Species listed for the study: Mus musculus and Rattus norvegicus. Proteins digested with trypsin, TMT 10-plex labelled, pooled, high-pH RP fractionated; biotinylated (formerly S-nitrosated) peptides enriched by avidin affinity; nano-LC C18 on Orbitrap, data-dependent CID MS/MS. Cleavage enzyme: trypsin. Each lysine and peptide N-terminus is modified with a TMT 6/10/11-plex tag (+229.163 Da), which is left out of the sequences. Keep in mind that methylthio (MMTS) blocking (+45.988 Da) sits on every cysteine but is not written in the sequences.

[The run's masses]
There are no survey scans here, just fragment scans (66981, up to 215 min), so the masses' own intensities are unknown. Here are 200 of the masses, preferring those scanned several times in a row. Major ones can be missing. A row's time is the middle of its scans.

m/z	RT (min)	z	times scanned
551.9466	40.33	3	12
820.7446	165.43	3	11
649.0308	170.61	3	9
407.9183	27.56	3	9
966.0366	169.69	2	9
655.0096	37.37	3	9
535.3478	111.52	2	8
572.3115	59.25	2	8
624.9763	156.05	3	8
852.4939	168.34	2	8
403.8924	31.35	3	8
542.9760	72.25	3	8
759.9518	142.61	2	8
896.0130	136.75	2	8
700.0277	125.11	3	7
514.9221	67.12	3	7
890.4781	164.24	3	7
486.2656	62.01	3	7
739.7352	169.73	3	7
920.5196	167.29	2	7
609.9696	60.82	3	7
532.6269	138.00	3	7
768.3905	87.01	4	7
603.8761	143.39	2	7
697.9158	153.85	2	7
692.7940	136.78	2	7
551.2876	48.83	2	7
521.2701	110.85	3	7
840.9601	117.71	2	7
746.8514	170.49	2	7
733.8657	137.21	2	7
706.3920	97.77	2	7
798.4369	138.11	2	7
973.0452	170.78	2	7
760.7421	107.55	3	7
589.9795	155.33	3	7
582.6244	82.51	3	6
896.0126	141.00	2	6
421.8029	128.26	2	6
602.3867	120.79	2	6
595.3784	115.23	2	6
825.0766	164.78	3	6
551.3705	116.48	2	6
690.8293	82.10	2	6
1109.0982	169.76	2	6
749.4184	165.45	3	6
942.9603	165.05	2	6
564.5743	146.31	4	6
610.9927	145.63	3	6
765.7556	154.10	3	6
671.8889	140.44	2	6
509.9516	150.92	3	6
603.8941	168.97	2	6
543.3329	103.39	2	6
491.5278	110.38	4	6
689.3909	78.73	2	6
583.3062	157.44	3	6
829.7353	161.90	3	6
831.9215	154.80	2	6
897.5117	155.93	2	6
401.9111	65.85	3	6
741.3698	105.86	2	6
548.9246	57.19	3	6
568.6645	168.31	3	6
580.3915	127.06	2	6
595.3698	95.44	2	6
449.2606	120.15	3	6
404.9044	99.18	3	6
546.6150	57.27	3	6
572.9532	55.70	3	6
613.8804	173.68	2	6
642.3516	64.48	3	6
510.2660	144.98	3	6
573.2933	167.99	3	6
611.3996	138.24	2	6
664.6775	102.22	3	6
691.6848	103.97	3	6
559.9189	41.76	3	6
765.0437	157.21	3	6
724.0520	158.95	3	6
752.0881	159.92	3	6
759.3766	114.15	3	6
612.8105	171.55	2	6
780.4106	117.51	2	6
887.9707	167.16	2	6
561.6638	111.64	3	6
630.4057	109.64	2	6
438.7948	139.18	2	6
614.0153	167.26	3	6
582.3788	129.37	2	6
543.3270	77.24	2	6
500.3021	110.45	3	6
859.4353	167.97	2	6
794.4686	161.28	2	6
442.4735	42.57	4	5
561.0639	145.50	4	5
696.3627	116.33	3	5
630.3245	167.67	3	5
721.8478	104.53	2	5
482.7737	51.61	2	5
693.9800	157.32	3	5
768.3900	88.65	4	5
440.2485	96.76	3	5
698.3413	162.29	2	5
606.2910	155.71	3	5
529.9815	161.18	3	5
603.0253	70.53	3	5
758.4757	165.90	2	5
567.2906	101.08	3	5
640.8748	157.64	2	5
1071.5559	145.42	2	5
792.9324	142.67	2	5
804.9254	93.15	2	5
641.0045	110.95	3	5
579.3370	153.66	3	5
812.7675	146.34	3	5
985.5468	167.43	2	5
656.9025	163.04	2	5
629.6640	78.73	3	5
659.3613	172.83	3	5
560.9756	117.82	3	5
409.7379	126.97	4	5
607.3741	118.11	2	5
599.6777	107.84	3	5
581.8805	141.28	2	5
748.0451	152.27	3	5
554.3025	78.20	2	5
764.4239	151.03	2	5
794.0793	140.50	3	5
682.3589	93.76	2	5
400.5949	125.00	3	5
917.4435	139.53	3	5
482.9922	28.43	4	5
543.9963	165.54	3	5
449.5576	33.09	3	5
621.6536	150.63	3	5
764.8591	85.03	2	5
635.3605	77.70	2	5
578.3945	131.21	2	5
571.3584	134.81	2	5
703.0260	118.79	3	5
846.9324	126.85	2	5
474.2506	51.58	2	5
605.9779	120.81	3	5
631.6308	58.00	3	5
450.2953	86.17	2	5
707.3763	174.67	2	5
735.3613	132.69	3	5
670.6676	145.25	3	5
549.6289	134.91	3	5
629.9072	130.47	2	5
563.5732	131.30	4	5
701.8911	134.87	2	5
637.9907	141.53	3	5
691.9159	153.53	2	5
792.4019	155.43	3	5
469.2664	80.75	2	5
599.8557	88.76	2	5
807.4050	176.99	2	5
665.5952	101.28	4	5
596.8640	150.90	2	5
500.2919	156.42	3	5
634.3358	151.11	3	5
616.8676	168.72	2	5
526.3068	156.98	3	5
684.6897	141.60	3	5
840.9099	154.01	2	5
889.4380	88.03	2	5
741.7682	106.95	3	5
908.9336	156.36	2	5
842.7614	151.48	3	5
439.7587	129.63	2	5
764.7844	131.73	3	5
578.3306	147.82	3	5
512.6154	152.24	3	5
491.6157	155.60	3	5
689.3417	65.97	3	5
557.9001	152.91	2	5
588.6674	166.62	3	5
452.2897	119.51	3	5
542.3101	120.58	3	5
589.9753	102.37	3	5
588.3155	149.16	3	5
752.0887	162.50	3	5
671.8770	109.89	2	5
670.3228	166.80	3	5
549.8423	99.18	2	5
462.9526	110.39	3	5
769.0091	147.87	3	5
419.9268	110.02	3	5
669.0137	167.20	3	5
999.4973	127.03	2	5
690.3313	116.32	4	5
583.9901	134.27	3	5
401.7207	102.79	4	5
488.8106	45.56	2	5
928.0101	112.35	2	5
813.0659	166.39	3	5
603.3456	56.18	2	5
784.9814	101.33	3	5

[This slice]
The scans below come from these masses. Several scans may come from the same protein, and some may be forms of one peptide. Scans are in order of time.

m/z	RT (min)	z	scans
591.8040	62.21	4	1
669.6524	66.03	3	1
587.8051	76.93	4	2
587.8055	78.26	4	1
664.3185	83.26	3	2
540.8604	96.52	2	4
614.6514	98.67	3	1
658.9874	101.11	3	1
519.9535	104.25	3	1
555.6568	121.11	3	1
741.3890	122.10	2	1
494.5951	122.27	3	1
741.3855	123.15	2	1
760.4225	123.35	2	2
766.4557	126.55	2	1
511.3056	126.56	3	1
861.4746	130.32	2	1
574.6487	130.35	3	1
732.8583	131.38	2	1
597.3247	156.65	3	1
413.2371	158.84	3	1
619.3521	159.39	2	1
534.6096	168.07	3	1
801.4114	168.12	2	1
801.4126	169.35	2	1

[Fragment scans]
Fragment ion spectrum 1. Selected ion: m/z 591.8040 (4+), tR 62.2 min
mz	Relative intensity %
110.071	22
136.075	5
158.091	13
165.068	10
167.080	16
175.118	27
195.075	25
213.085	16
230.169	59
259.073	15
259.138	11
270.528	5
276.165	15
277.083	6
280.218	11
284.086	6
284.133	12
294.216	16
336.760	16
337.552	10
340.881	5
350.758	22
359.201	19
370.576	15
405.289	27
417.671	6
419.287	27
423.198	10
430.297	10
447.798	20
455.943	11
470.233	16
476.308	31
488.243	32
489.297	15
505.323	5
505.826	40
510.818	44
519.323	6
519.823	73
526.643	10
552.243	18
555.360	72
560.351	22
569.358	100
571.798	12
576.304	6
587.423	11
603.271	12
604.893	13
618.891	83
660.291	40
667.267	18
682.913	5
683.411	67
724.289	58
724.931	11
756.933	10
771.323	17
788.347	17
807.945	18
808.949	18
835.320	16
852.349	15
Peak annotations: 110.071 = Imm-H, 158.091 = y1-NH3, 175.118 = y1, 230.169 = intact tag, 259.073 = EM(+15.99)-H2O internal, 259.138 = y2-NH3, 276.165 = y2, 277.083 = EM(+15.99) internal, 294.216 = b1++, 350.758 = b2++, 359.201 = y3-CH4SO, 417.671 = y7-H2O++, 419.287 = b3++, 423.198 = y3, 447.798 = b4++, 455.943 = b9+++, 476.308 = b5++, 488.243 = y4-CH4SO, 510.818 = b6-H2O++, 519.823 = b6++, 552.243 = y4, 560.351 = b7-H2O++, 569.358 = b7++, 587.423 = b1, 603.271 = y5-CH4SO, 618.891 = b8++, 660.291 = y6-CH4SO, 667.267 = y5, 683.411 = b9++, 724.289 = y6, 756.933 = b10++, 788.347 = y7-CH4SO, 835.320 = y7-NH3, 852.349 = y7
Interpretation: KIHGGSVVEM(+15.99)QGDEM(+15.99)TR
Chance of being right: 99%
Protein: Isocitrate dehydrogenase [NADP] cytoplasmic (Idh1, P41562, Rattus norvegicus)

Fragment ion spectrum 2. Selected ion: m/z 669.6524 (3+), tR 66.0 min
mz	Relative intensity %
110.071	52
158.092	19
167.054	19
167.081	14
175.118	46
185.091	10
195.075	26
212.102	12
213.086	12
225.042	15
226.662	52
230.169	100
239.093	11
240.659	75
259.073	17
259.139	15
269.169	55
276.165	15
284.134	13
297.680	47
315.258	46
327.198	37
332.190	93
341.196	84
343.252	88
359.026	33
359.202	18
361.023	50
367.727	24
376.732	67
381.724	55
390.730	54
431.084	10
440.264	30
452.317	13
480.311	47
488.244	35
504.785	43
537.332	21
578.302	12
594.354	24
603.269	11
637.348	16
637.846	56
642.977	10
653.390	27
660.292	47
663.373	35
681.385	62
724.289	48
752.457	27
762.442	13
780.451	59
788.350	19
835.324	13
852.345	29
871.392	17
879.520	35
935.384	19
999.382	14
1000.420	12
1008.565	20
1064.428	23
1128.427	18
Compared with scan 1, the neutral mass is about 357.25 Da lighter. Recurring here: that scan's y1, y2, y6 and y7. Moved by the same mass, divided by the ion's charge: that scan's b3++ to 240.659 (b2++ here), b4++ to 269.169 (b3++ here), b5++ to 297.680 (b4++ here), b6++ to 341.196 (b5++ here), b7++ to 390.730 (b6++ here).
Peak annotations: 110.071 = Imm-H, 158.092 = y1-NH3, 175.118 = y1, 212.102 = y3++, 230.169 = intact tag, 240.659 = b2++, 259.139 = y2-NH3, 269.169 = b3++, 276.165 = y2, 297.680 = b4++, 315.258 = a1, 332.190 = b5-H2O++, 341.196 = b5++, 343.252 = b1, 359.202 = y3-CH4SO, 381.724 = b6-H2O++, 390.730 = b6++, 440.264 = b7++, 452.317 = a2, 480.311 = b2, 488.244 = y4-CH4SO, 504.785 = b8++, 537.332 = b3, 578.302 = b9++, 594.354 = b4, 603.269 = y5-CH4SO, 653.390 = a5, 660.292 = y6-CH4SO, 663.373 = b5-H2O, 681.385 = b5, 724.289 = y6, 752.457 = a6, 762.442 = b6-H2O, 780.451 = b6, 788.350 = y7-CH4SO, 835.324 = y7-NH3, 852.345 = y7, 879.520 = b7, 935.384 = y8-CH4SO, 999.382 = y8, 1008.565 = b8, 1064.428 = y9-CH4SO, 1128.427 = y9
Interpretation: IHGGSVVEM(+15.99)QGDEM(+15.99)TR
Chance of being right: 99%
Protein: Isocitrate dehydrogenase [NADP] cytoplasmic (Idh1, P41562, Rattus norvegicus)

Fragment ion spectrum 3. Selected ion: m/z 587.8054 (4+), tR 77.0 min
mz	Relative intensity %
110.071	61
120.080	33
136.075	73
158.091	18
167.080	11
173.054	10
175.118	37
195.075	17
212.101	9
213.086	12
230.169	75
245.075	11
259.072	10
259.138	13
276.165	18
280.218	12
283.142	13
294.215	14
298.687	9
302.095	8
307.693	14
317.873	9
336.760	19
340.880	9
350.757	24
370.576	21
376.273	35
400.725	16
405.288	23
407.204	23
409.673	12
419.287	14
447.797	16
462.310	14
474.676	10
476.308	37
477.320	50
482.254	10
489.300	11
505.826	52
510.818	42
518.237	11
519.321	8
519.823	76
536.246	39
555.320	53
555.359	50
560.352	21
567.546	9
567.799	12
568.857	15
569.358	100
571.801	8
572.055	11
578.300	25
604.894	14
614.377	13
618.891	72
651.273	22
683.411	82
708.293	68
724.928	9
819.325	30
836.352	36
Against scan 1, the neutral mass is about 15.99 Da lighter. Shared peaks include that scan's b4++, b5++, b6++, b7++, b8++, b9++, y1 and y2. Shifted by that mass: that scan's y3 to 407.204, y4 to 536.246, y5 to 651.273, y6 to 708.293, y7 to 836.352.
Peak annotations: 110.071 = Imm-H, 158.091 = y1-NH3, 173.054 = GD internal, 175.118 = y1, 230.169 = intact tag, 245.075 = DE internal, 259.138 = y2-NH3, 276.165 = y2, 294.215 = b1++, 302.095 = GDE internal, 317.873 = b5+++, 350.757 = b2++, 407.204 = y3, 409.673 = y7-H2O++, 419.287 = b3++, 447.797 = b4++, 476.308 = b5++, 510.818 = b6-H2O++, 518.237 = y4-H2O, 519.823 = b6++, 536.246 = y4, 560.352 = b7-H2O++, 569.358 = b7++, 571.801 = prec-CH4SO++++, 572.055 = prec-CH4SO++++ iso1, 618.891 = b8++, 651.273 = y5, 683.411 = b9++, 708.293 = y6, 819.325 = y7-NH3, 836.352 = y7
Interpretation: KIHGGSVVEM(+15.99)QGDEMTR
Chance of being right: 99%
Protein: Isocitrate dehydrogenase [NADP] cytoplasmic (Idh1, P41562, Rattus norvegicus)

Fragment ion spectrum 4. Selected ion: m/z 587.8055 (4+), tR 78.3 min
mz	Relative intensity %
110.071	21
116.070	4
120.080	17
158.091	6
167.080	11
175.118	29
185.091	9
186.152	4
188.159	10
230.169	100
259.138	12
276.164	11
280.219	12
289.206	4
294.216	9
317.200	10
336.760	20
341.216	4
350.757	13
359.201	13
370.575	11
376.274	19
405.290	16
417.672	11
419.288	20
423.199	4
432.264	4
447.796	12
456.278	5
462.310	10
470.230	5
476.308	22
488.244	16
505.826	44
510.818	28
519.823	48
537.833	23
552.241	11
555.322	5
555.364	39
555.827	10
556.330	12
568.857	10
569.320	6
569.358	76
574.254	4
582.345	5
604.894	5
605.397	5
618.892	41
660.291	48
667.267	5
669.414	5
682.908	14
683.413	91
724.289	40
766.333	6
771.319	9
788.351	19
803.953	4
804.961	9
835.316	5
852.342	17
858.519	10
Same precursor as scan 3. A modification may sit on another residue here, which would move the fragments between the two sites. The peaks in common include scan 3's b4++, b5++, b6++, b7++, b8++, b9++, y1 and y2.
Peak annotations: 110.071 = Imm-H, 158.091 = y1-NH3, 175.118 = y1, 230.169 = intact tag, 259.138 = y2-NH3, 276.164 = y2, 294.216 = b1++, 350.757 = b2++, 359.201 = y3-CH4SO, 417.672 = y7-H2O++, 419.288 = b3++, 423.199 = y3, 447.796 = b4++, 476.308 = b5++, 488.244 = y4-CH4SO, 510.818 = b6-H2O++, 519.823 = b6++, 552.241 = y4, 569.358 = b7++, 618.892 = b8++, 660.291 = y6-CH4SO, 667.267 = y5, 683.413 = b9++, 724.289 = y6, 788.351 = y7-CH4SO, 803.953 = b11-H2O++, 835.316 = y7-NH3, 852.342 = y7
Interpretation: KIHGGSVVEMQGDEM(+15.99)TR
Chance of being right: 99%
Protein: Isocitrate dehydrogenase [NADP] cytoplasmic (Idh1, P41562, Rattus norvegicus)

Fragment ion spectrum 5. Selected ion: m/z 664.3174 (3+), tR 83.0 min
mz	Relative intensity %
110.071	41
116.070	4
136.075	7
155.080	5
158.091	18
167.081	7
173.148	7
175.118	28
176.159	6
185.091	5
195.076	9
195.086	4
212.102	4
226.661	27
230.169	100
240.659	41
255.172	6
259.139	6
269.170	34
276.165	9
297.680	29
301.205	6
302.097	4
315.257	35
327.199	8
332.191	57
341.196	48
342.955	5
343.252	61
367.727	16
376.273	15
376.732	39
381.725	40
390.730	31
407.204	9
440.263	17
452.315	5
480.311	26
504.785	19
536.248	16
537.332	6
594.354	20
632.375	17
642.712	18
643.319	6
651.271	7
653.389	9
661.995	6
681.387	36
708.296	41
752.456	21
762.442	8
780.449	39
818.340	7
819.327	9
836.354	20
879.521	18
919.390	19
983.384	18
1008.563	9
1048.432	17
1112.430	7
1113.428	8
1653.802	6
Against scan 2, this peptide measures about 16.00 Da lighter. Shared peaks include that scan's b6, b6++, b7, b7++, b8, b8++, y1 and y2. Moved by the same mass: that scan's y6 to 708.296, y7 to 836.354, y8 to 983.384, y9 to 1112.430.
Peak annotations: 110.071 = Imm-H, 158.091 = y1-NH3, 175.118 = y1, 195.086 = HG internal, 230.169 = intact tag, 240.659 = b2++, 259.139 = y2-NH3, 269.170 = b3++, 276.165 = y2, 297.680 = b4++, 302.097 = GDE internal, 315.257 = a1, 332.191 = b5-H2O++, 341.196 = b5++, 343.252 = b1, 381.725 = b6-H2O++, 390.730 = b6++, 407.204 = y3, 440.263 = b7++, 452.315 = a2, 480.311 = b2, 504.785 = b8++, 536.248 = y4, 537.332 = b3, 594.354 = b4, 651.271 = y5, 653.389 = a5, 681.387 = b5, 708.296 = y6, 752.456 = a6, 762.442 = b6-H2O, 780.449 = b6, 818.340 = y7-H2O, 819.327 = y7-NH3, 836.354 = y7, 879.521 = b7, 919.390 = y8-CH4SO, 983.384 = y8, 1008.563 = b8, 1048.432 = y9-CH4SO, 1112.430 = y9, 1113.428 = y9 iso1
Interpretation: IHGGSVVEM(+15.99)QGDEMTR
Chance of being right: 99%
Protein: Isocitrate dehydrogenase [NADP] cytoplasmic (Idh1, P41562, Rattus norvegicus)

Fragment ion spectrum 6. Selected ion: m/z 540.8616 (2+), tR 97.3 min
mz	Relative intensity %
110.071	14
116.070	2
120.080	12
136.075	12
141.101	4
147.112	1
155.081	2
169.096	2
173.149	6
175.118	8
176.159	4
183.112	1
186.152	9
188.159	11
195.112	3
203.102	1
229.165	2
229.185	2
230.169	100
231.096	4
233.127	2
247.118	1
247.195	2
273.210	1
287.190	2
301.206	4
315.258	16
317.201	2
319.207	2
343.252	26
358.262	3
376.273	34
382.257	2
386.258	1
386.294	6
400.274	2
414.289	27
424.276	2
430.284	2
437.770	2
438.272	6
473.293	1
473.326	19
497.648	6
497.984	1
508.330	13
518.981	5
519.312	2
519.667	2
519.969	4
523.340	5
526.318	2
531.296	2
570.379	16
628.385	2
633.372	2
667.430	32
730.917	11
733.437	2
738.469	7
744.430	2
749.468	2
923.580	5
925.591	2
Peak annotations: none
Interpretation: unknown

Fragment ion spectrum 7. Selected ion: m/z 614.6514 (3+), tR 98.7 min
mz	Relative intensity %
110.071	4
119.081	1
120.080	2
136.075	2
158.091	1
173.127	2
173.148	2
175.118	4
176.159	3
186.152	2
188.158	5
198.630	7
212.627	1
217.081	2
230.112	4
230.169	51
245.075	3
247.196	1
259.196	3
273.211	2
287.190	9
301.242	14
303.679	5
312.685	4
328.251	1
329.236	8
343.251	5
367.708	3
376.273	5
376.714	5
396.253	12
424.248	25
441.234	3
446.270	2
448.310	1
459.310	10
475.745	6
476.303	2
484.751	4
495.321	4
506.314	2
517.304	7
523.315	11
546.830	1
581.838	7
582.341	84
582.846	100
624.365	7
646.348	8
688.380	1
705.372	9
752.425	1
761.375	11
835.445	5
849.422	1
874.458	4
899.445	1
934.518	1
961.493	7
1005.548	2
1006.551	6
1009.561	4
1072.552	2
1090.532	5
Peak annotations: 110.071 = Imm-H, 158.091 = y1-NH3, 175.118 = y1, 212.627 = b2++, 230.112 = ATG internal, 230.169 = intact tag, 259.196 = a1, 287.190 = b1, 303.679 = b4-H2O++, 312.685 = b4++, 367.708 = b5-H2O++, 376.714 = b5++, 396.253 = a2, 424.248 = b2, 441.234 = b6++, 446.270 = y4, 475.745 = b7-H2O++, 484.751 = b7++, 495.321 = a3, 517.304 = y5, 523.315 = b3, 624.365 = b4, 646.348 = y6, 752.425 = b5, 761.375 = y7, 874.458 = y8, 961.493 = y9, 1090.532 = y10
Interpretation: GHVTQESLDEATGLR
Chance of being right: 99%
Protein: Netrin receptor UNC5B (Unc5b, O08722, Rattus norvegicus)

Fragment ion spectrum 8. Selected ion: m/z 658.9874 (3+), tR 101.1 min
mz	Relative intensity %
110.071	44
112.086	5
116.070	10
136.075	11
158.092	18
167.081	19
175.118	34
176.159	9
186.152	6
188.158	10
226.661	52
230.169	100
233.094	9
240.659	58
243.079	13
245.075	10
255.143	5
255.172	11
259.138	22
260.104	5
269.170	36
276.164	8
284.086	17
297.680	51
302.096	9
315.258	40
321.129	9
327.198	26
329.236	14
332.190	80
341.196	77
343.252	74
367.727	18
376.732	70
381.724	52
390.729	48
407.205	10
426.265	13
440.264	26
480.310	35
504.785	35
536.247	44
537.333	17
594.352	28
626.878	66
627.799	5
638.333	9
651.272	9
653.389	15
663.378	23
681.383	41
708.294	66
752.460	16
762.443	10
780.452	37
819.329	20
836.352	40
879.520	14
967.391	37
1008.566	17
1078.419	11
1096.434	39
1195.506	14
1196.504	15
Relative to scan 5, the neutral mass is about 15.99 Da lighter. Shared peaks include that scan's b8++, y1, y2, y3, y4, y5, y6 and y7. Shifted by that mass: that scan's y8 to 967.391, y9 to 1096.434.
Peak annotations: 110.071 = Imm-H, 112.086 = Imm-R-NH3, 158.092 = y1-NH3, 175.118 = y1, 230.169 = intact tag, 233.094 = MT internal, 240.659 = b2++, 245.075 = DE internal, 259.138 = y2-NH3, 260.104 = MQ internal, 269.170 = b3++, 276.164 = y2, 284.086 = GDE-H2O internal, 297.680 = b4++, 302.096 = GDE internal, 315.258 = a1, 332.190 = b5-H2O++, 341.196 = b5++, 343.252 = b1, 381.724 = b6-H2O++, 390.729 = b6++, 407.205 = y3, 440.264 = b7++, 480.310 = b2, 504.785 = b8++, 536.247 = y4, 537.333 = b3, 594.352 = b4, 651.272 = y5, 653.389 = a5, 663.378 = b5-H2O, 681.383 = b5, 708.294 = y6, 752.460 = a6, 762.443 = b6-H2O, 780.452 = b6, 819.329 = y7-NH3, 836.352 = y7, 879.520 = b7, 967.391 = y8, 1008.566 = b8, 1078.419 = y9-H2O, 1096.434 = y9, 1195.506 = y10, 1196.504 = y10 iso1
Interpretation: IHGGSVVEMQGDEMTR
Chance of being right: 99%
Protein: Isocitrate dehydrogenase [NADP] cytoplasmic (Idh1, P41562, Rattus norvegicus)

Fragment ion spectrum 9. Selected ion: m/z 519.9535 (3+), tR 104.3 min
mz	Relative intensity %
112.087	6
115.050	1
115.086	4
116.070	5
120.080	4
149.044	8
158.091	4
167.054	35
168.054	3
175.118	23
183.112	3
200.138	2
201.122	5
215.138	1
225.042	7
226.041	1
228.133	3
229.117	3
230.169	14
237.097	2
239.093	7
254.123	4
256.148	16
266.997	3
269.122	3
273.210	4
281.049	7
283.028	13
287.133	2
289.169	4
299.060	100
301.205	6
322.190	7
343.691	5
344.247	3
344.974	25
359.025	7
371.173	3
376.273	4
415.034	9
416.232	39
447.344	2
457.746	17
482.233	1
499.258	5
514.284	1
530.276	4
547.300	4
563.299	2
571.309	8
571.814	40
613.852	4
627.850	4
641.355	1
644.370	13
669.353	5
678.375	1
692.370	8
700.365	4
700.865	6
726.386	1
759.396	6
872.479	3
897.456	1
Peak annotations: 112.087 = Imm-R-NH3, 158.091 = y1-NH3, 175.118 = y1, 230.169 = intact tag, 273.210 = a1, 287.133 = y2-NH3, 301.205 = b1, 343.691 = b4++, 416.232 = b2, 457.746 = b6++, 499.258 = DNRL internal, 514.284 = b7++, 530.276 = b3, 563.299 = y9-NH3++, 571.309 = b8++, 571.814 = y9++, 627.850 = b9++, 644.370 = y5, 669.353 = b4-NH3, 692.370 = b10++, 759.396 = y6, 872.479 = y7, 897.456 = b6-NH3
Interpretation: ADNRLDINLER
Chance of being right: 99%
Protein: Coiled-coil domain-containing protein 90B, mitochondrial (Ccdc90b, Q4V897, Rattus norvegicus)

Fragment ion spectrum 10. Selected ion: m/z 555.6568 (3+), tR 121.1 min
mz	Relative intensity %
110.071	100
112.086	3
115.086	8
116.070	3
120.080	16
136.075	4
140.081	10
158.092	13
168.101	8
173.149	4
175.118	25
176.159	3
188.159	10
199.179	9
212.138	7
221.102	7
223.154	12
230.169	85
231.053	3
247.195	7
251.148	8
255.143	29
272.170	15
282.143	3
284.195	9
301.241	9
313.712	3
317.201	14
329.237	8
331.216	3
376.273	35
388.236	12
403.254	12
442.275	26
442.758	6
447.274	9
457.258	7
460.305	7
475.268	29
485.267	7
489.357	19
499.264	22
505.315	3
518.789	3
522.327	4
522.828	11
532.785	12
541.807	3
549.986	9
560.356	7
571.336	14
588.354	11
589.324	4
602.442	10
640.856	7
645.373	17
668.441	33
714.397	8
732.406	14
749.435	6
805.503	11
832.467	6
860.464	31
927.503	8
Peak annotations: 110.071 = Imm-H, 112.086 = Imm-R-NH3, 158.092 = y1-NH3, 175.118 = y1, 223.154 = HL-CO internal, 230.169 = intact tag, 251.148 = HL internal, 255.143 = y2-NH3, 272.170 = y2, 284.195 = LLG internal, 317.201 = b1, 388.236 = b2, 403.254 = y7++, 442.275 = y4, 447.274 = a3, 457.258 = b3-H2O, 475.268 = b3, 499.264 = b8++, 549.986 = prec-NH3+++, 560.356 = a4, 588.354 = b4, 640.856 = b11++, 645.373 = b5, 668.441 = y6, 714.397 = b6-H2O, 732.406 = b6, 805.503 = y7, 832.467 = a7, 860.464 = b7
Interpretation: SASLGSQHLLGLPR
Chance of being right: 99%
Protein: Netrin receptor UNC5B (Unc5b, O08722, Rattus norvegicus)

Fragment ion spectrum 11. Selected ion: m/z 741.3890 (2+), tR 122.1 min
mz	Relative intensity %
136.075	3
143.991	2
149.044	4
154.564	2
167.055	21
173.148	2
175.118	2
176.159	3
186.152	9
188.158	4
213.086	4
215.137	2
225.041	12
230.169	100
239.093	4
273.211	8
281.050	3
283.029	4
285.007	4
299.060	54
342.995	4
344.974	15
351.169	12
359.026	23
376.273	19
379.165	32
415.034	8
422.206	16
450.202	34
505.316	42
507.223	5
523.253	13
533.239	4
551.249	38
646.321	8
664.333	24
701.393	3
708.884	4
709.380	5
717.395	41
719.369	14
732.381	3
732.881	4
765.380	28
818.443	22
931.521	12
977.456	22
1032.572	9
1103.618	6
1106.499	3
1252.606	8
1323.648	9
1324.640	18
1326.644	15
Peak annotations: 213.086 = PD internal, 215.137 = TI internal, 230.169 = intact tag, 351.169 = a1, 376.273 = y1, 379.165 = b1, 422.206 = a2, 450.202 = b2, 505.316 = y2, 523.253 = a3, 533.239 = b3-H2O, 551.249 = b3, 646.321 = b4-H2O, 664.333 = b4, 717.395 = y4, 732.381 = prec-H2O++, 732.881 = prec-H2O++ iso1, 765.380 = b5, 818.443 = y5, 931.521 = y6, 977.456 = b7, 1032.572 = y7, 1103.618 = y8, 1106.499 = b8
Interpretation: CATITPDEK
Chance of being right: 99%
Protein: Isocitrate dehydrogenase [NADP] cytoplasmic (Idh1, P41562, Rattus norvegicus)

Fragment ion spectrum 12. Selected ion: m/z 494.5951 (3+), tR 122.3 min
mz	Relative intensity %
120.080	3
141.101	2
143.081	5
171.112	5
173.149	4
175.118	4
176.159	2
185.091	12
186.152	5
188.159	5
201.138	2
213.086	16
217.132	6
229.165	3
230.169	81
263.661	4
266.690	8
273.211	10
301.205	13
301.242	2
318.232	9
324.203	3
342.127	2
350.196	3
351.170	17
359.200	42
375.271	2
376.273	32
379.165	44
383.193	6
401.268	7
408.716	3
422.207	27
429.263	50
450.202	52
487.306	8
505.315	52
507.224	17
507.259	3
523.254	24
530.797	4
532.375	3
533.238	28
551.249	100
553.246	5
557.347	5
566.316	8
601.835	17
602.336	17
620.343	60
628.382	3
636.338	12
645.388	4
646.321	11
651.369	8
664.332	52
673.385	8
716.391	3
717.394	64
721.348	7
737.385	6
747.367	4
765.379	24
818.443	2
The same neutral mass as scan 11, at another charge and at about the same time. Shared peaks include scan 11's b2, b3, b4, b5, y1, y2, y4 and y5.
Peak annotations: 185.091 = PD-CO internal, 213.086 = PD internal, 230.169 = intact tag, 342.127 = PDE internal, 350.196 = y4-H2O++, 351.170 = a1, 359.200 = y4++, 376.273 = y1, 379.165 = b1, 422.207 = a2, 450.202 = b2, 487.306 = y2-H2O, 505.315 = y2, 523.254 = a3, 533.238 = b3-H2O, 551.249 = b3, 602.336 = y3-H2O, 620.343 = y3, 636.338 = a4, 646.321 = b4-H2O, 664.332 = b4, 717.394 = y4, 737.385 = a5, 747.367 = b5-H2O, 765.379 = b5, 818.443 = y5
Interpretation: CATITPDEK
Chance of being right: 99%
Protein: Isocitrate dehydrogenase [NADP] cytoplasmic (Idh1, P41562, Rattus norvegicus)

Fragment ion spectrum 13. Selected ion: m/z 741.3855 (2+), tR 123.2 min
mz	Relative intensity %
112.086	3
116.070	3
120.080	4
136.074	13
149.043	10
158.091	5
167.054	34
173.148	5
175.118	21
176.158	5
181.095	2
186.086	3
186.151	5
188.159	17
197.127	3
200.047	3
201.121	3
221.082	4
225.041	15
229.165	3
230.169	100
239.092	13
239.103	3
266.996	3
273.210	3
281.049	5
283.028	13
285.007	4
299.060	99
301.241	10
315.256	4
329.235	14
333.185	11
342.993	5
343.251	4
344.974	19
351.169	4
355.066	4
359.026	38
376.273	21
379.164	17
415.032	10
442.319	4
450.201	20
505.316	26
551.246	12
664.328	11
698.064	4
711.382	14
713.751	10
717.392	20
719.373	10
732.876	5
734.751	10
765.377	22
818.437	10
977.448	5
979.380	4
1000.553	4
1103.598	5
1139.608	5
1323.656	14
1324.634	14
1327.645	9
Same precursor as scan 11. The peaks in common include scan 11's b4, b5, b7, y1, y2, y4, y5 and y8.
Peak annotations: 230.169 = intact tag, 351.169 = a1, 376.273 = y1, 379.164 = b1, 450.201 = b2, 505.316 = y2, 551.246 = b3, 664.328 = b4, 717.392 = y4, 732.876 = prec-NH3++, 765.377 = b5, 818.437 = y5, 977.448 = b7, 1103.598 = y8
Interpretation: CATITPDEK
Chance of being right: 99%
Protein: Isocitrate dehydrogenase [NADP] cytoplasmic (Idh1, P41562, Rattus norvegicus)

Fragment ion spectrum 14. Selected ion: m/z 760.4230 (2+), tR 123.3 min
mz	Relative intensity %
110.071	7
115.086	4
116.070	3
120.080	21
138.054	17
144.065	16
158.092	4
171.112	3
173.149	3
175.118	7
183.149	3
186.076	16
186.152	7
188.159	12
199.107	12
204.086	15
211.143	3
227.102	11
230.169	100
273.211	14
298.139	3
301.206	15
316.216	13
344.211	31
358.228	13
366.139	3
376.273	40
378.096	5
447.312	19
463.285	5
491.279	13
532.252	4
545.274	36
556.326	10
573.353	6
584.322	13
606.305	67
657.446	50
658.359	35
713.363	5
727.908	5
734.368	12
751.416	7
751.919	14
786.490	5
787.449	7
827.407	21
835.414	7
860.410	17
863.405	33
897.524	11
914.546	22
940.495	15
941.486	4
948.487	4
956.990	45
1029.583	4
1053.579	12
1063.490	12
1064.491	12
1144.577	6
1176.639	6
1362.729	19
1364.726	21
Peak annotations: 120.080 = Imm-F, 230.169 = intact tag, 316.216 = a1, 344.211 = b1, 376.273 = y1, 447.312 = y2, 463.285 = a2, 491.279 = b2, 606.305 = b3, 657.446 = y4, 734.368 = b4, 751.416 = prec-H2O++, 751.919 = prec-NH3++, 786.490 = y5, 835.414 = a5, 863.405 = b5, 897.524 = y6-NH3, 914.546 = y6, 1144.577 = b8, 1176.639 = y8
Interpretation: NFDQEPLAK
Chance of being right: 99%
Protein: Netrin receptor UNC5B (Unc5b, O08722, Rattus norvegicus)

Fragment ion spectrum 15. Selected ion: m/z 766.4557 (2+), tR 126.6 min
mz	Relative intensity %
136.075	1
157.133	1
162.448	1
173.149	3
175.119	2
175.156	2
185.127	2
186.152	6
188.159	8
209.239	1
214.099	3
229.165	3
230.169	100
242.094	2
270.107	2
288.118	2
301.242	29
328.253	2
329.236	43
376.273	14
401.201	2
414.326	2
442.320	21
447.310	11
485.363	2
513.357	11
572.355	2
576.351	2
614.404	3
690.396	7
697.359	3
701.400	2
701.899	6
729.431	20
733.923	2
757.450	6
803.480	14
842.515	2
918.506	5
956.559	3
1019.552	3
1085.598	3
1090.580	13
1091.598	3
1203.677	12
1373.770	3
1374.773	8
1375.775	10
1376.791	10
Peak annotations: 157.133 = IA-CO internal, 185.127 = IA internal, 230.169 = intact tag, 270.107 = ATD-H2O internal, 288.118 = ATD internal, 301.242 = a1, 329.236 = b1, 376.273 = y1, 401.201 = IATD internal, 414.326 = a2, 442.320 = b2, 447.310 = y2, 485.363 = a3, 513.357 = b3, 576.351 = y3, 614.404 = b4, 690.396 = y4, 729.431 = b5, 757.450 = prec-H2O++, 803.480 = y5, 842.515 = b6, 918.506 = y6, 956.559 = b7, 1019.552 = y7, 1085.598 = b8, 1090.580 = y8, 1203.677 = y9
Interpretation: VIATDINEAK
Chance of being right: 99%
Protein: Dehydrogenase/reductase SDR family member 6 (Bdh2, D4A1J4, Rattus norvegicus)

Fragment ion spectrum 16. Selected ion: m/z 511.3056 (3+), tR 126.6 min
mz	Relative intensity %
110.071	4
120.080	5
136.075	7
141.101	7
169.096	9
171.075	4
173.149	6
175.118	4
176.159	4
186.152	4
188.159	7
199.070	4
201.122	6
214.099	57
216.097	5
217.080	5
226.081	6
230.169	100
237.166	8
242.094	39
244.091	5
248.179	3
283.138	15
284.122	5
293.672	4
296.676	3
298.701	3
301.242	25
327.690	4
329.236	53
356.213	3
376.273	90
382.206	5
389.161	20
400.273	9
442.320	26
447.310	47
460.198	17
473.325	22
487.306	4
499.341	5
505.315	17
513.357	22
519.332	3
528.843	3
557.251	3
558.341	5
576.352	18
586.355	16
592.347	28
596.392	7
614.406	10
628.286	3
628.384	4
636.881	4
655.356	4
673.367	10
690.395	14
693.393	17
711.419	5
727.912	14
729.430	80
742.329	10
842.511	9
Same neutral mass as scan 15, at another charge and at about the same time. The peaks in common include that scan's b3, b4, b5, b6, y1, y2, y3 and y4.
Peak annotations: 199.070 = TD-H2O internal, 216.097 = NE-CO internal, 217.080 = TD internal, 226.081 = NE-H2O internal, 230.169 = intact tag, 244.091 = NE internal, 301.242 = a1, 329.236 = b1, 376.273 = y1, 442.320 = b2, 447.310 = y2, 513.357 = b3, 558.341 = y3-H2O, 576.352 = y3, 596.392 = b4-H2O, 614.406 = b4, 673.367 = y4-NH3, 690.395 = y4, 711.419 = b5-H2O, 729.430 = b5, 842.511 = b6
Interpretation: VIATDINEAK
Chance of being right: 99%
Protein: Dehydrogenase/reductase SDR family member 6 (Bdh2, D4A1J4, Rattus norvegicus)

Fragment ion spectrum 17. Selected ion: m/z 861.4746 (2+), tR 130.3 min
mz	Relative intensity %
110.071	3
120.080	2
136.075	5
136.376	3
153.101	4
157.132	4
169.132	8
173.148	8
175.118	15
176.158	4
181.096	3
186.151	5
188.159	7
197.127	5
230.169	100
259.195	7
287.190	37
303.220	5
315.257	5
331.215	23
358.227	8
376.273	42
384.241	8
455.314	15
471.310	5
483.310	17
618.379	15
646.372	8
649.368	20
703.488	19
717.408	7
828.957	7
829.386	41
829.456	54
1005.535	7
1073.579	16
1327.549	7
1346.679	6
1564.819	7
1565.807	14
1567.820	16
Peak annotations: 136.075 = Imm-Y, 230.169 = intact tag, 259.195 = a1, 287.190 = b1, 376.273 = y1, 384.241 = b2, 455.314 = a3, 483.310 = b3, 618.379 = a4, 646.372 = b4, 649.368 = y4, 717.408 = b5, 1005.535 = y7, 1073.579 = b8, 1346.679 = b11
Interpretation: GPVYALQDSADK
Chance of being right: 99%
Protein: Netrin receptor UNC5B (Unc5b, O08722, Rattus norvegicus)

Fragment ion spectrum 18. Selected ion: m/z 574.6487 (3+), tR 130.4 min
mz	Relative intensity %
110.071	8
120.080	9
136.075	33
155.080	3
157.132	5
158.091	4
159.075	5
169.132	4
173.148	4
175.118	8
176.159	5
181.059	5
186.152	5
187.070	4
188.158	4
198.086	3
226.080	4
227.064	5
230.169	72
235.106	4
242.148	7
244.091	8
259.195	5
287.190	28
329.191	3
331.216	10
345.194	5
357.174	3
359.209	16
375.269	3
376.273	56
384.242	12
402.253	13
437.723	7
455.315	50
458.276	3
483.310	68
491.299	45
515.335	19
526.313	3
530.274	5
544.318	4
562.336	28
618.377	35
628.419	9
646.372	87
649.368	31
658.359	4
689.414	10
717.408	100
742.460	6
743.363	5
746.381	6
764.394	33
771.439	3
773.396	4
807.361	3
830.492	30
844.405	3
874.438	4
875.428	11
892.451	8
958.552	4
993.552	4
The same neutral mass as scan 17, at another charge and at about the same time. The peaks in common include that scan's b1, b2, b3, b4, b5, y1 and y4.
Peak annotations: 136.075 = Imm-Y, 159.075 = SA internal, 187.070 = AD internal, 230.169 = intact tag, 235.106 = YA internal, 242.148 = LQ internal, 244.091 = QD internal, 259.195 = a1, 287.190 = b1, 357.174 = LQD internal, 376.273 = y1, 384.242 = b2, 437.723 = y6-H2O++, 455.315 = a3, 483.310 = b3, 491.299 = y2, 530.274 = y8-NH3++, 562.336 = y3, 618.377 = a4, 646.372 = b4, 649.368 = y4, 689.414 = a5, 717.408 = b5, 746.381 = y5-H2O, 764.394 = y5, 830.492 = b6, 874.438 = y6-H2O, 875.428 = y6-NH3, 892.451 = y6, 958.552 = b7
Interpretation: GPVYALQDSADK
Chance of being right: 99%
Protein: Netrin receptor UNC5B (Unc5b, O08722, Rattus norvegicus)

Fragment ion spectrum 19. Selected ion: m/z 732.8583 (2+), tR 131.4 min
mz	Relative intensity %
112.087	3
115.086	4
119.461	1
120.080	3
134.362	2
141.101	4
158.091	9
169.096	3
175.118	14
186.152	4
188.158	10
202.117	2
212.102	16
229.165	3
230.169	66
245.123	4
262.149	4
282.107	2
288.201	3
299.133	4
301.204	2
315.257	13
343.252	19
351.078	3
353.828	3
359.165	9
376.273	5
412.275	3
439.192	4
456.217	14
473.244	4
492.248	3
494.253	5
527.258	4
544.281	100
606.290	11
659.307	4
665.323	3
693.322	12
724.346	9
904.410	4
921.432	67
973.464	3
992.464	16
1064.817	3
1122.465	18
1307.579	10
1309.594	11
Peak annotations: 112.087 = Imm-R-NH3, 141.101 = AP-CO internal, 158.091 = y1-NH3, 169.096 = AP internal, 175.118 = y1, 212.102 = PN internal, 230.169 = intact tag, 245.123 = y2-NH3, 262.149 = y2, 299.133 = PNS internal, 315.257 = a1, 343.252 = b1, 351.078 = CNS internal, 359.165 = y3-NH3, 456.217 = y4-NH3, 473.244 = y4, 492.248 = b2, 527.258 = y5-NH3, 544.281 = y5, 606.290 = b3, 659.307 = y6, 665.323 = a4, 693.322 = b4, 724.346 = prec-NH3++, 904.410 = b6-NH3, 921.432 = b6, 973.464 = y9, 992.464 = b7, 1122.465 = y10
Interpretation: ICNSLDAPNSR
Chance of being right: 99%
Protein: Netrin receptor UNC5B (Unc5b, O08722, Rattus norvegicus)

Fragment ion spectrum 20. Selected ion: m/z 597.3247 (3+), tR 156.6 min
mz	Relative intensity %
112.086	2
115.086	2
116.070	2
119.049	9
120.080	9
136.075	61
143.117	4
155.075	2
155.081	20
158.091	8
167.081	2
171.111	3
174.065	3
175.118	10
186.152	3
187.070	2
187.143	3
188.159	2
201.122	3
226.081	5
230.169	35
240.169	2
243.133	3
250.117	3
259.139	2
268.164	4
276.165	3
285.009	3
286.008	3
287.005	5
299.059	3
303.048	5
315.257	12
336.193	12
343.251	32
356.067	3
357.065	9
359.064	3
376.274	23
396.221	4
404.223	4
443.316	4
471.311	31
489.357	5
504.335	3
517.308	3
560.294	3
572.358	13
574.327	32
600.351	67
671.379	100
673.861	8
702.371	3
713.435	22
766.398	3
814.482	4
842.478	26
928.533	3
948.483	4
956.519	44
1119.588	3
Peak annotations: 112.086 = Imm-R-NH3, 136.075 = Imm-Y, 143.117 = GI-CO internal, 155.081 = PG internal, 158.091 = y1-NH3, 171.111 = GI internal, 175.118 = y1, 230.169 = intact tag, 243.133 = EL internal, 259.139 = y2-NH3, 268.164 = PGI internal, 276.165 = y2, 315.257 = a1, 336.193 = y6++, 343.251 = b1, 396.221 = PGIQ internal, 404.223 = y3, 443.316 = a2, 471.311 = b2, 517.308 = y4, 572.358 = a3, 574.327 = y5, 600.351 = b3, 671.379 = y6, 713.435 = b4, 814.482 = a5, 842.478 = b5, 948.483 = y8, 956.519 = b6, 1119.588 = b7
Interpretation: LQELENYPGIQTR
Chance of being right: 99%
Protein: Dehydrogenase/reductase SDR family member 6 (Bdh2, D4A1J4, Rattus norvegicus)

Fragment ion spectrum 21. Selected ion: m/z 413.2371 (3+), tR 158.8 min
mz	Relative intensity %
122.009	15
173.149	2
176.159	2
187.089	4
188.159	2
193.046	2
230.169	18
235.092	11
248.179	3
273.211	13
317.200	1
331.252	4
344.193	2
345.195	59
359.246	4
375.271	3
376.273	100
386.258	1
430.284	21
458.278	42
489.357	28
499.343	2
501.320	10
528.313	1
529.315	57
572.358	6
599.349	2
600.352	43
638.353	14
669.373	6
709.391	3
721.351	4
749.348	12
Peak annotations: 230.169 = intact tag, 317.200 = a1, 345.195 = b1, 359.246 = y1-NH3, 376.273 = y1, 430.284 = a2, 458.278 = b2, 489.357 = y2, 501.320 = a3, 529.315 = b3, 572.358 = a4, 600.352 = b4, 638.353 = y3, 709.391 = y4, 721.351 = a5, 749.348 = b5
Interpretation: DLAACIK
Chance of being right: 99%
Protein: Isocitrate dehydrogenase [NADP] cytoplasmic (Idh1, P41562, Rattus norvegicus)

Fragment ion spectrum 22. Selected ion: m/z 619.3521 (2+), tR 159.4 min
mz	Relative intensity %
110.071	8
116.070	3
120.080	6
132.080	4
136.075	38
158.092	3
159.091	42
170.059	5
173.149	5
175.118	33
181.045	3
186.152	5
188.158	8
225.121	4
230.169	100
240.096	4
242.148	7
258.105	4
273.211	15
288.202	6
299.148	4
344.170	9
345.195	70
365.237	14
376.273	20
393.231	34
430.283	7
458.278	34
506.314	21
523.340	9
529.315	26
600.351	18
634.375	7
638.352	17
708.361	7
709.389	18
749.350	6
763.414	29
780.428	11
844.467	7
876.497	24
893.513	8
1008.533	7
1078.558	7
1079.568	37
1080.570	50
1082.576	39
The same neutral mass as scan 21, at another charge. Recurring here: that scan's b1, b2, b3, b4, b5, y1, y3 and y4.
Peak annotations: 230.169 = intact tag, 345.195 = b1, 376.273 = y1, 430.283 = a2, 458.278 = b2, 529.315 = b3, 600.351 = b4, 638.352 = y3, 709.389 = y4, 749.350 = b5, 780.428 = y5, 893.513 = y6
Interpretation: DLAACIK
Chance of being right: 99%
Protein: Isocitrate dehydrogenase [NADP] cytoplasmic (Idh1, P41562, Rattus norvegicus)
Another precursor seems to contribute: YIQELWR, 2+, precursor 618.85. Ions: 175.118 = y1, 506.314 = b2, 634.375 = b3, 763.414 = b4, 844.467 = y6, 876.497 = b5

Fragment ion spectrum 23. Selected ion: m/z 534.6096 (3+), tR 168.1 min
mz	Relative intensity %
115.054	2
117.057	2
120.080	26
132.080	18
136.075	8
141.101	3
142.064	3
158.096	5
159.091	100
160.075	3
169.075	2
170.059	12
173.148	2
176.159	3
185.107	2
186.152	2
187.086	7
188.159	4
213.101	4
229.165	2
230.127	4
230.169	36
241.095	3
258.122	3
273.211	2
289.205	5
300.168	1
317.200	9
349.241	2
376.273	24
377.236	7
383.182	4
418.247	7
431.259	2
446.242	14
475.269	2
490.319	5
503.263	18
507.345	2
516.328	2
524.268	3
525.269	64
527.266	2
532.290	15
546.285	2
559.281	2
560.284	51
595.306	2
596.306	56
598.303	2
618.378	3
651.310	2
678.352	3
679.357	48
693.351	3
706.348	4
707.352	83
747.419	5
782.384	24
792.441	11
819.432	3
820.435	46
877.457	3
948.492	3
Peak annotations: 120.080 = Imm-F, 159.091 = Imm-W, 230.127 = WA-CO internal, 230.169 = intact tag, 258.122 = WA internal, 289.205 = a1, 300.168 = IW internal, 317.200 = b1, 376.273 = y1, 383.182 = y4-NH3++, 418.247 = a2, 446.242 = b2, 475.269 = a3, 503.263 = b3, 525.269 = y2, 532.290 = a4, 560.284 = b4, 596.306 = y3, 679.357 = a5, 707.352 = b5, 782.384 = y4, 792.441 = a6, 820.435 = b6
Interpretation: SEGGFIWACK
Chance of being right: 99%
Protein: Isocitrate dehydrogenase [NADP] cytoplasmic (Idh1, P41562, Rattus norvegicus)

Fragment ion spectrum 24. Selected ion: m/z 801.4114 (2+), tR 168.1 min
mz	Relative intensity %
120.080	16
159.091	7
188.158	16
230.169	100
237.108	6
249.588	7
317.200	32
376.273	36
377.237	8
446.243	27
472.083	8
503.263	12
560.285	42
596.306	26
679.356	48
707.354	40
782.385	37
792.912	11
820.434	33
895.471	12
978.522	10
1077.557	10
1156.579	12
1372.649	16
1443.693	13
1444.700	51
The same neutral mass as scan 23, in a different charge state and at about the same time. The peaks in common include that scan's b2, b3, b4, b5, b6, y1, y3 and y4.
Peak annotations: 120.080 = Imm-F, 159.091 = Imm-W, 230.169 = intact tag, 317.200 = b1, 376.273 = y1, 446.243 = b2, 503.263 = b3, 560.285 = b4, 596.306 = y3, 679.356 = a5, 707.354 = b5, 782.385 = y4, 820.434 = b6, 895.471 = y5, 1077.557 = b8, 1156.579 = y8
Interpretation: SEGGFIWACK
Chance of being right: 99%
Protein: Isocitrate dehydrogenase [NADP] cytoplasmic (Idh1, P41562, Rattus norvegicus)

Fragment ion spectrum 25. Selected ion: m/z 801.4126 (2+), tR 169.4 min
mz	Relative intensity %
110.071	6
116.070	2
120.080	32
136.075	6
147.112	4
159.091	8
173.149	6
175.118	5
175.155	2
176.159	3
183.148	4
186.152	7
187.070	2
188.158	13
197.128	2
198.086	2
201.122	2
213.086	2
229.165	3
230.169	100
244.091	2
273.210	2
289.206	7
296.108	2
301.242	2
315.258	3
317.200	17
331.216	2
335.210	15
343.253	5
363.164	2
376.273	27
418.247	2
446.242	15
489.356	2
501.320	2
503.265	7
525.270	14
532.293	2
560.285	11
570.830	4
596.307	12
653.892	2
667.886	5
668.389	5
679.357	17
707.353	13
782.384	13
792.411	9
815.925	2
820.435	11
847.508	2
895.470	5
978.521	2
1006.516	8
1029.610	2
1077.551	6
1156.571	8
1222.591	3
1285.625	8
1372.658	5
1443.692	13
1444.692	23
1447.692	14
Same precursor as scan 24. Shared peaks include that scan's b5, b6, b8, y1, y3, y4, y5 and y8.
Peak annotations: 120.080 = Imm-F, 159.091 = Imm-W, 187.070 = EG internal, 230.169 = intact tag, 244.091 = EGG internal, 289.206 = a1, 317.200 = b1, 376.273 = y1, 418.247 = a2, 446.242 = b2, 503.265 = b3, 525.270 = y2, 532.293 = a4, 560.285 = b4, 596.307 = y3, 679.357 = a5, 707.353 = b5, 782.384 = y4, 792.411 = prec-H2O++, 820.435 = b6, 895.470 = y5, 978.521 = a7, 1006.516 = b7, 1077.551 = b8, 1156.571 = y8, 1285.625 = y9
Interpretation: SEGGFIWACK
Chance of being right: 99%
Protein: Isocitrate dehydrogenase [NADP] cytoplasmic (Idh1, P41562, Rattus norvegicus)

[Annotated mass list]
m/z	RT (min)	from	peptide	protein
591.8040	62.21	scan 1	KIHGGSVVEM(+15.99)QGDEM(+15.99)TR	Idh1
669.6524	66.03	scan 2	IHGGSVVEM(+15.99)QGDEM(+15.99)TR	Idh1
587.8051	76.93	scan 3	KIHGGSVVEM(+15.99)QGDEMTR	Idh1
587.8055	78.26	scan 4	KIHGGSVVEMQGDEM(+15.99)TR	Idh1
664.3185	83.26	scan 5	IHGGSVVEM(+15.99)QGDEMTR	Idh1
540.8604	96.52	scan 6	no label	-
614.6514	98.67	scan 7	GHVTQESLDEATGLR	Unc5b
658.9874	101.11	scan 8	IHGGSVVEMQGDEMTR	Idh1
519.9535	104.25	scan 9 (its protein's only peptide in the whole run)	ADNRLDINLER	Ccdc90b (rests on one peptide)
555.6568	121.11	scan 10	SASLGSQHLLGLPR	Unc5b
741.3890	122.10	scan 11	CATITPDEK	Idh1
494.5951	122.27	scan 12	CATITPDEK	Idh1
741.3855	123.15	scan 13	CATITPDEK	Idh1
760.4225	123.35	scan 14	NFDQEPLAK	Unc5b
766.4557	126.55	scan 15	VIATDINEAK	Bdh2
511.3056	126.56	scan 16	VIATDINEAK	Bdh2
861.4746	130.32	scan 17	GPVYALQDSADK	Unc5b
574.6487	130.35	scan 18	GPVYALQDSADK	Unc5b
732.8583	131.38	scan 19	ICNSLDAPNSR	Unc5b
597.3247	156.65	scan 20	LQELENYPGIQTR	Bdh2
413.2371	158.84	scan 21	DLAACIK	Idh1
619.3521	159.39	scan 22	DLAACIK	Idh1
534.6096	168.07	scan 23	SEGGFIWACK	Idh1
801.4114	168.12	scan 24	SEGGFIWACK	Idh1
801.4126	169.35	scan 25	SEGGFIWACK	Idh1

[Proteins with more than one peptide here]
- Scans 1, 2, 3, 4, 5, 8, 11, 12, 13, 21, 22, 23, 24 and 25: 5 peptides of Isocitrate dehydrogenase [NADP] cytoplasmic (Idh1, P41562, Rattus norvegicus). These scans cover residues 4-20, 73-81, 261-270 and 375-381 of its 414 residues.
- Scans 7, 10, 14, 17, 18 and 19: 5 peptides of Netrin receptor UNC5B (Unc5b, O08722, Rattus norvegicus). These scans cover residues 90-104, 154-162, 454-465, 526-539 and 866-876 of its 945 residues.
- Scans 15, 16 and 20: 2 peptides of Dehydrogenase/reductase SDR family member 6 (Bdh2, D4A1J4, Rattus norvegicus). These scans cover residues 33-55 of its 245 residues.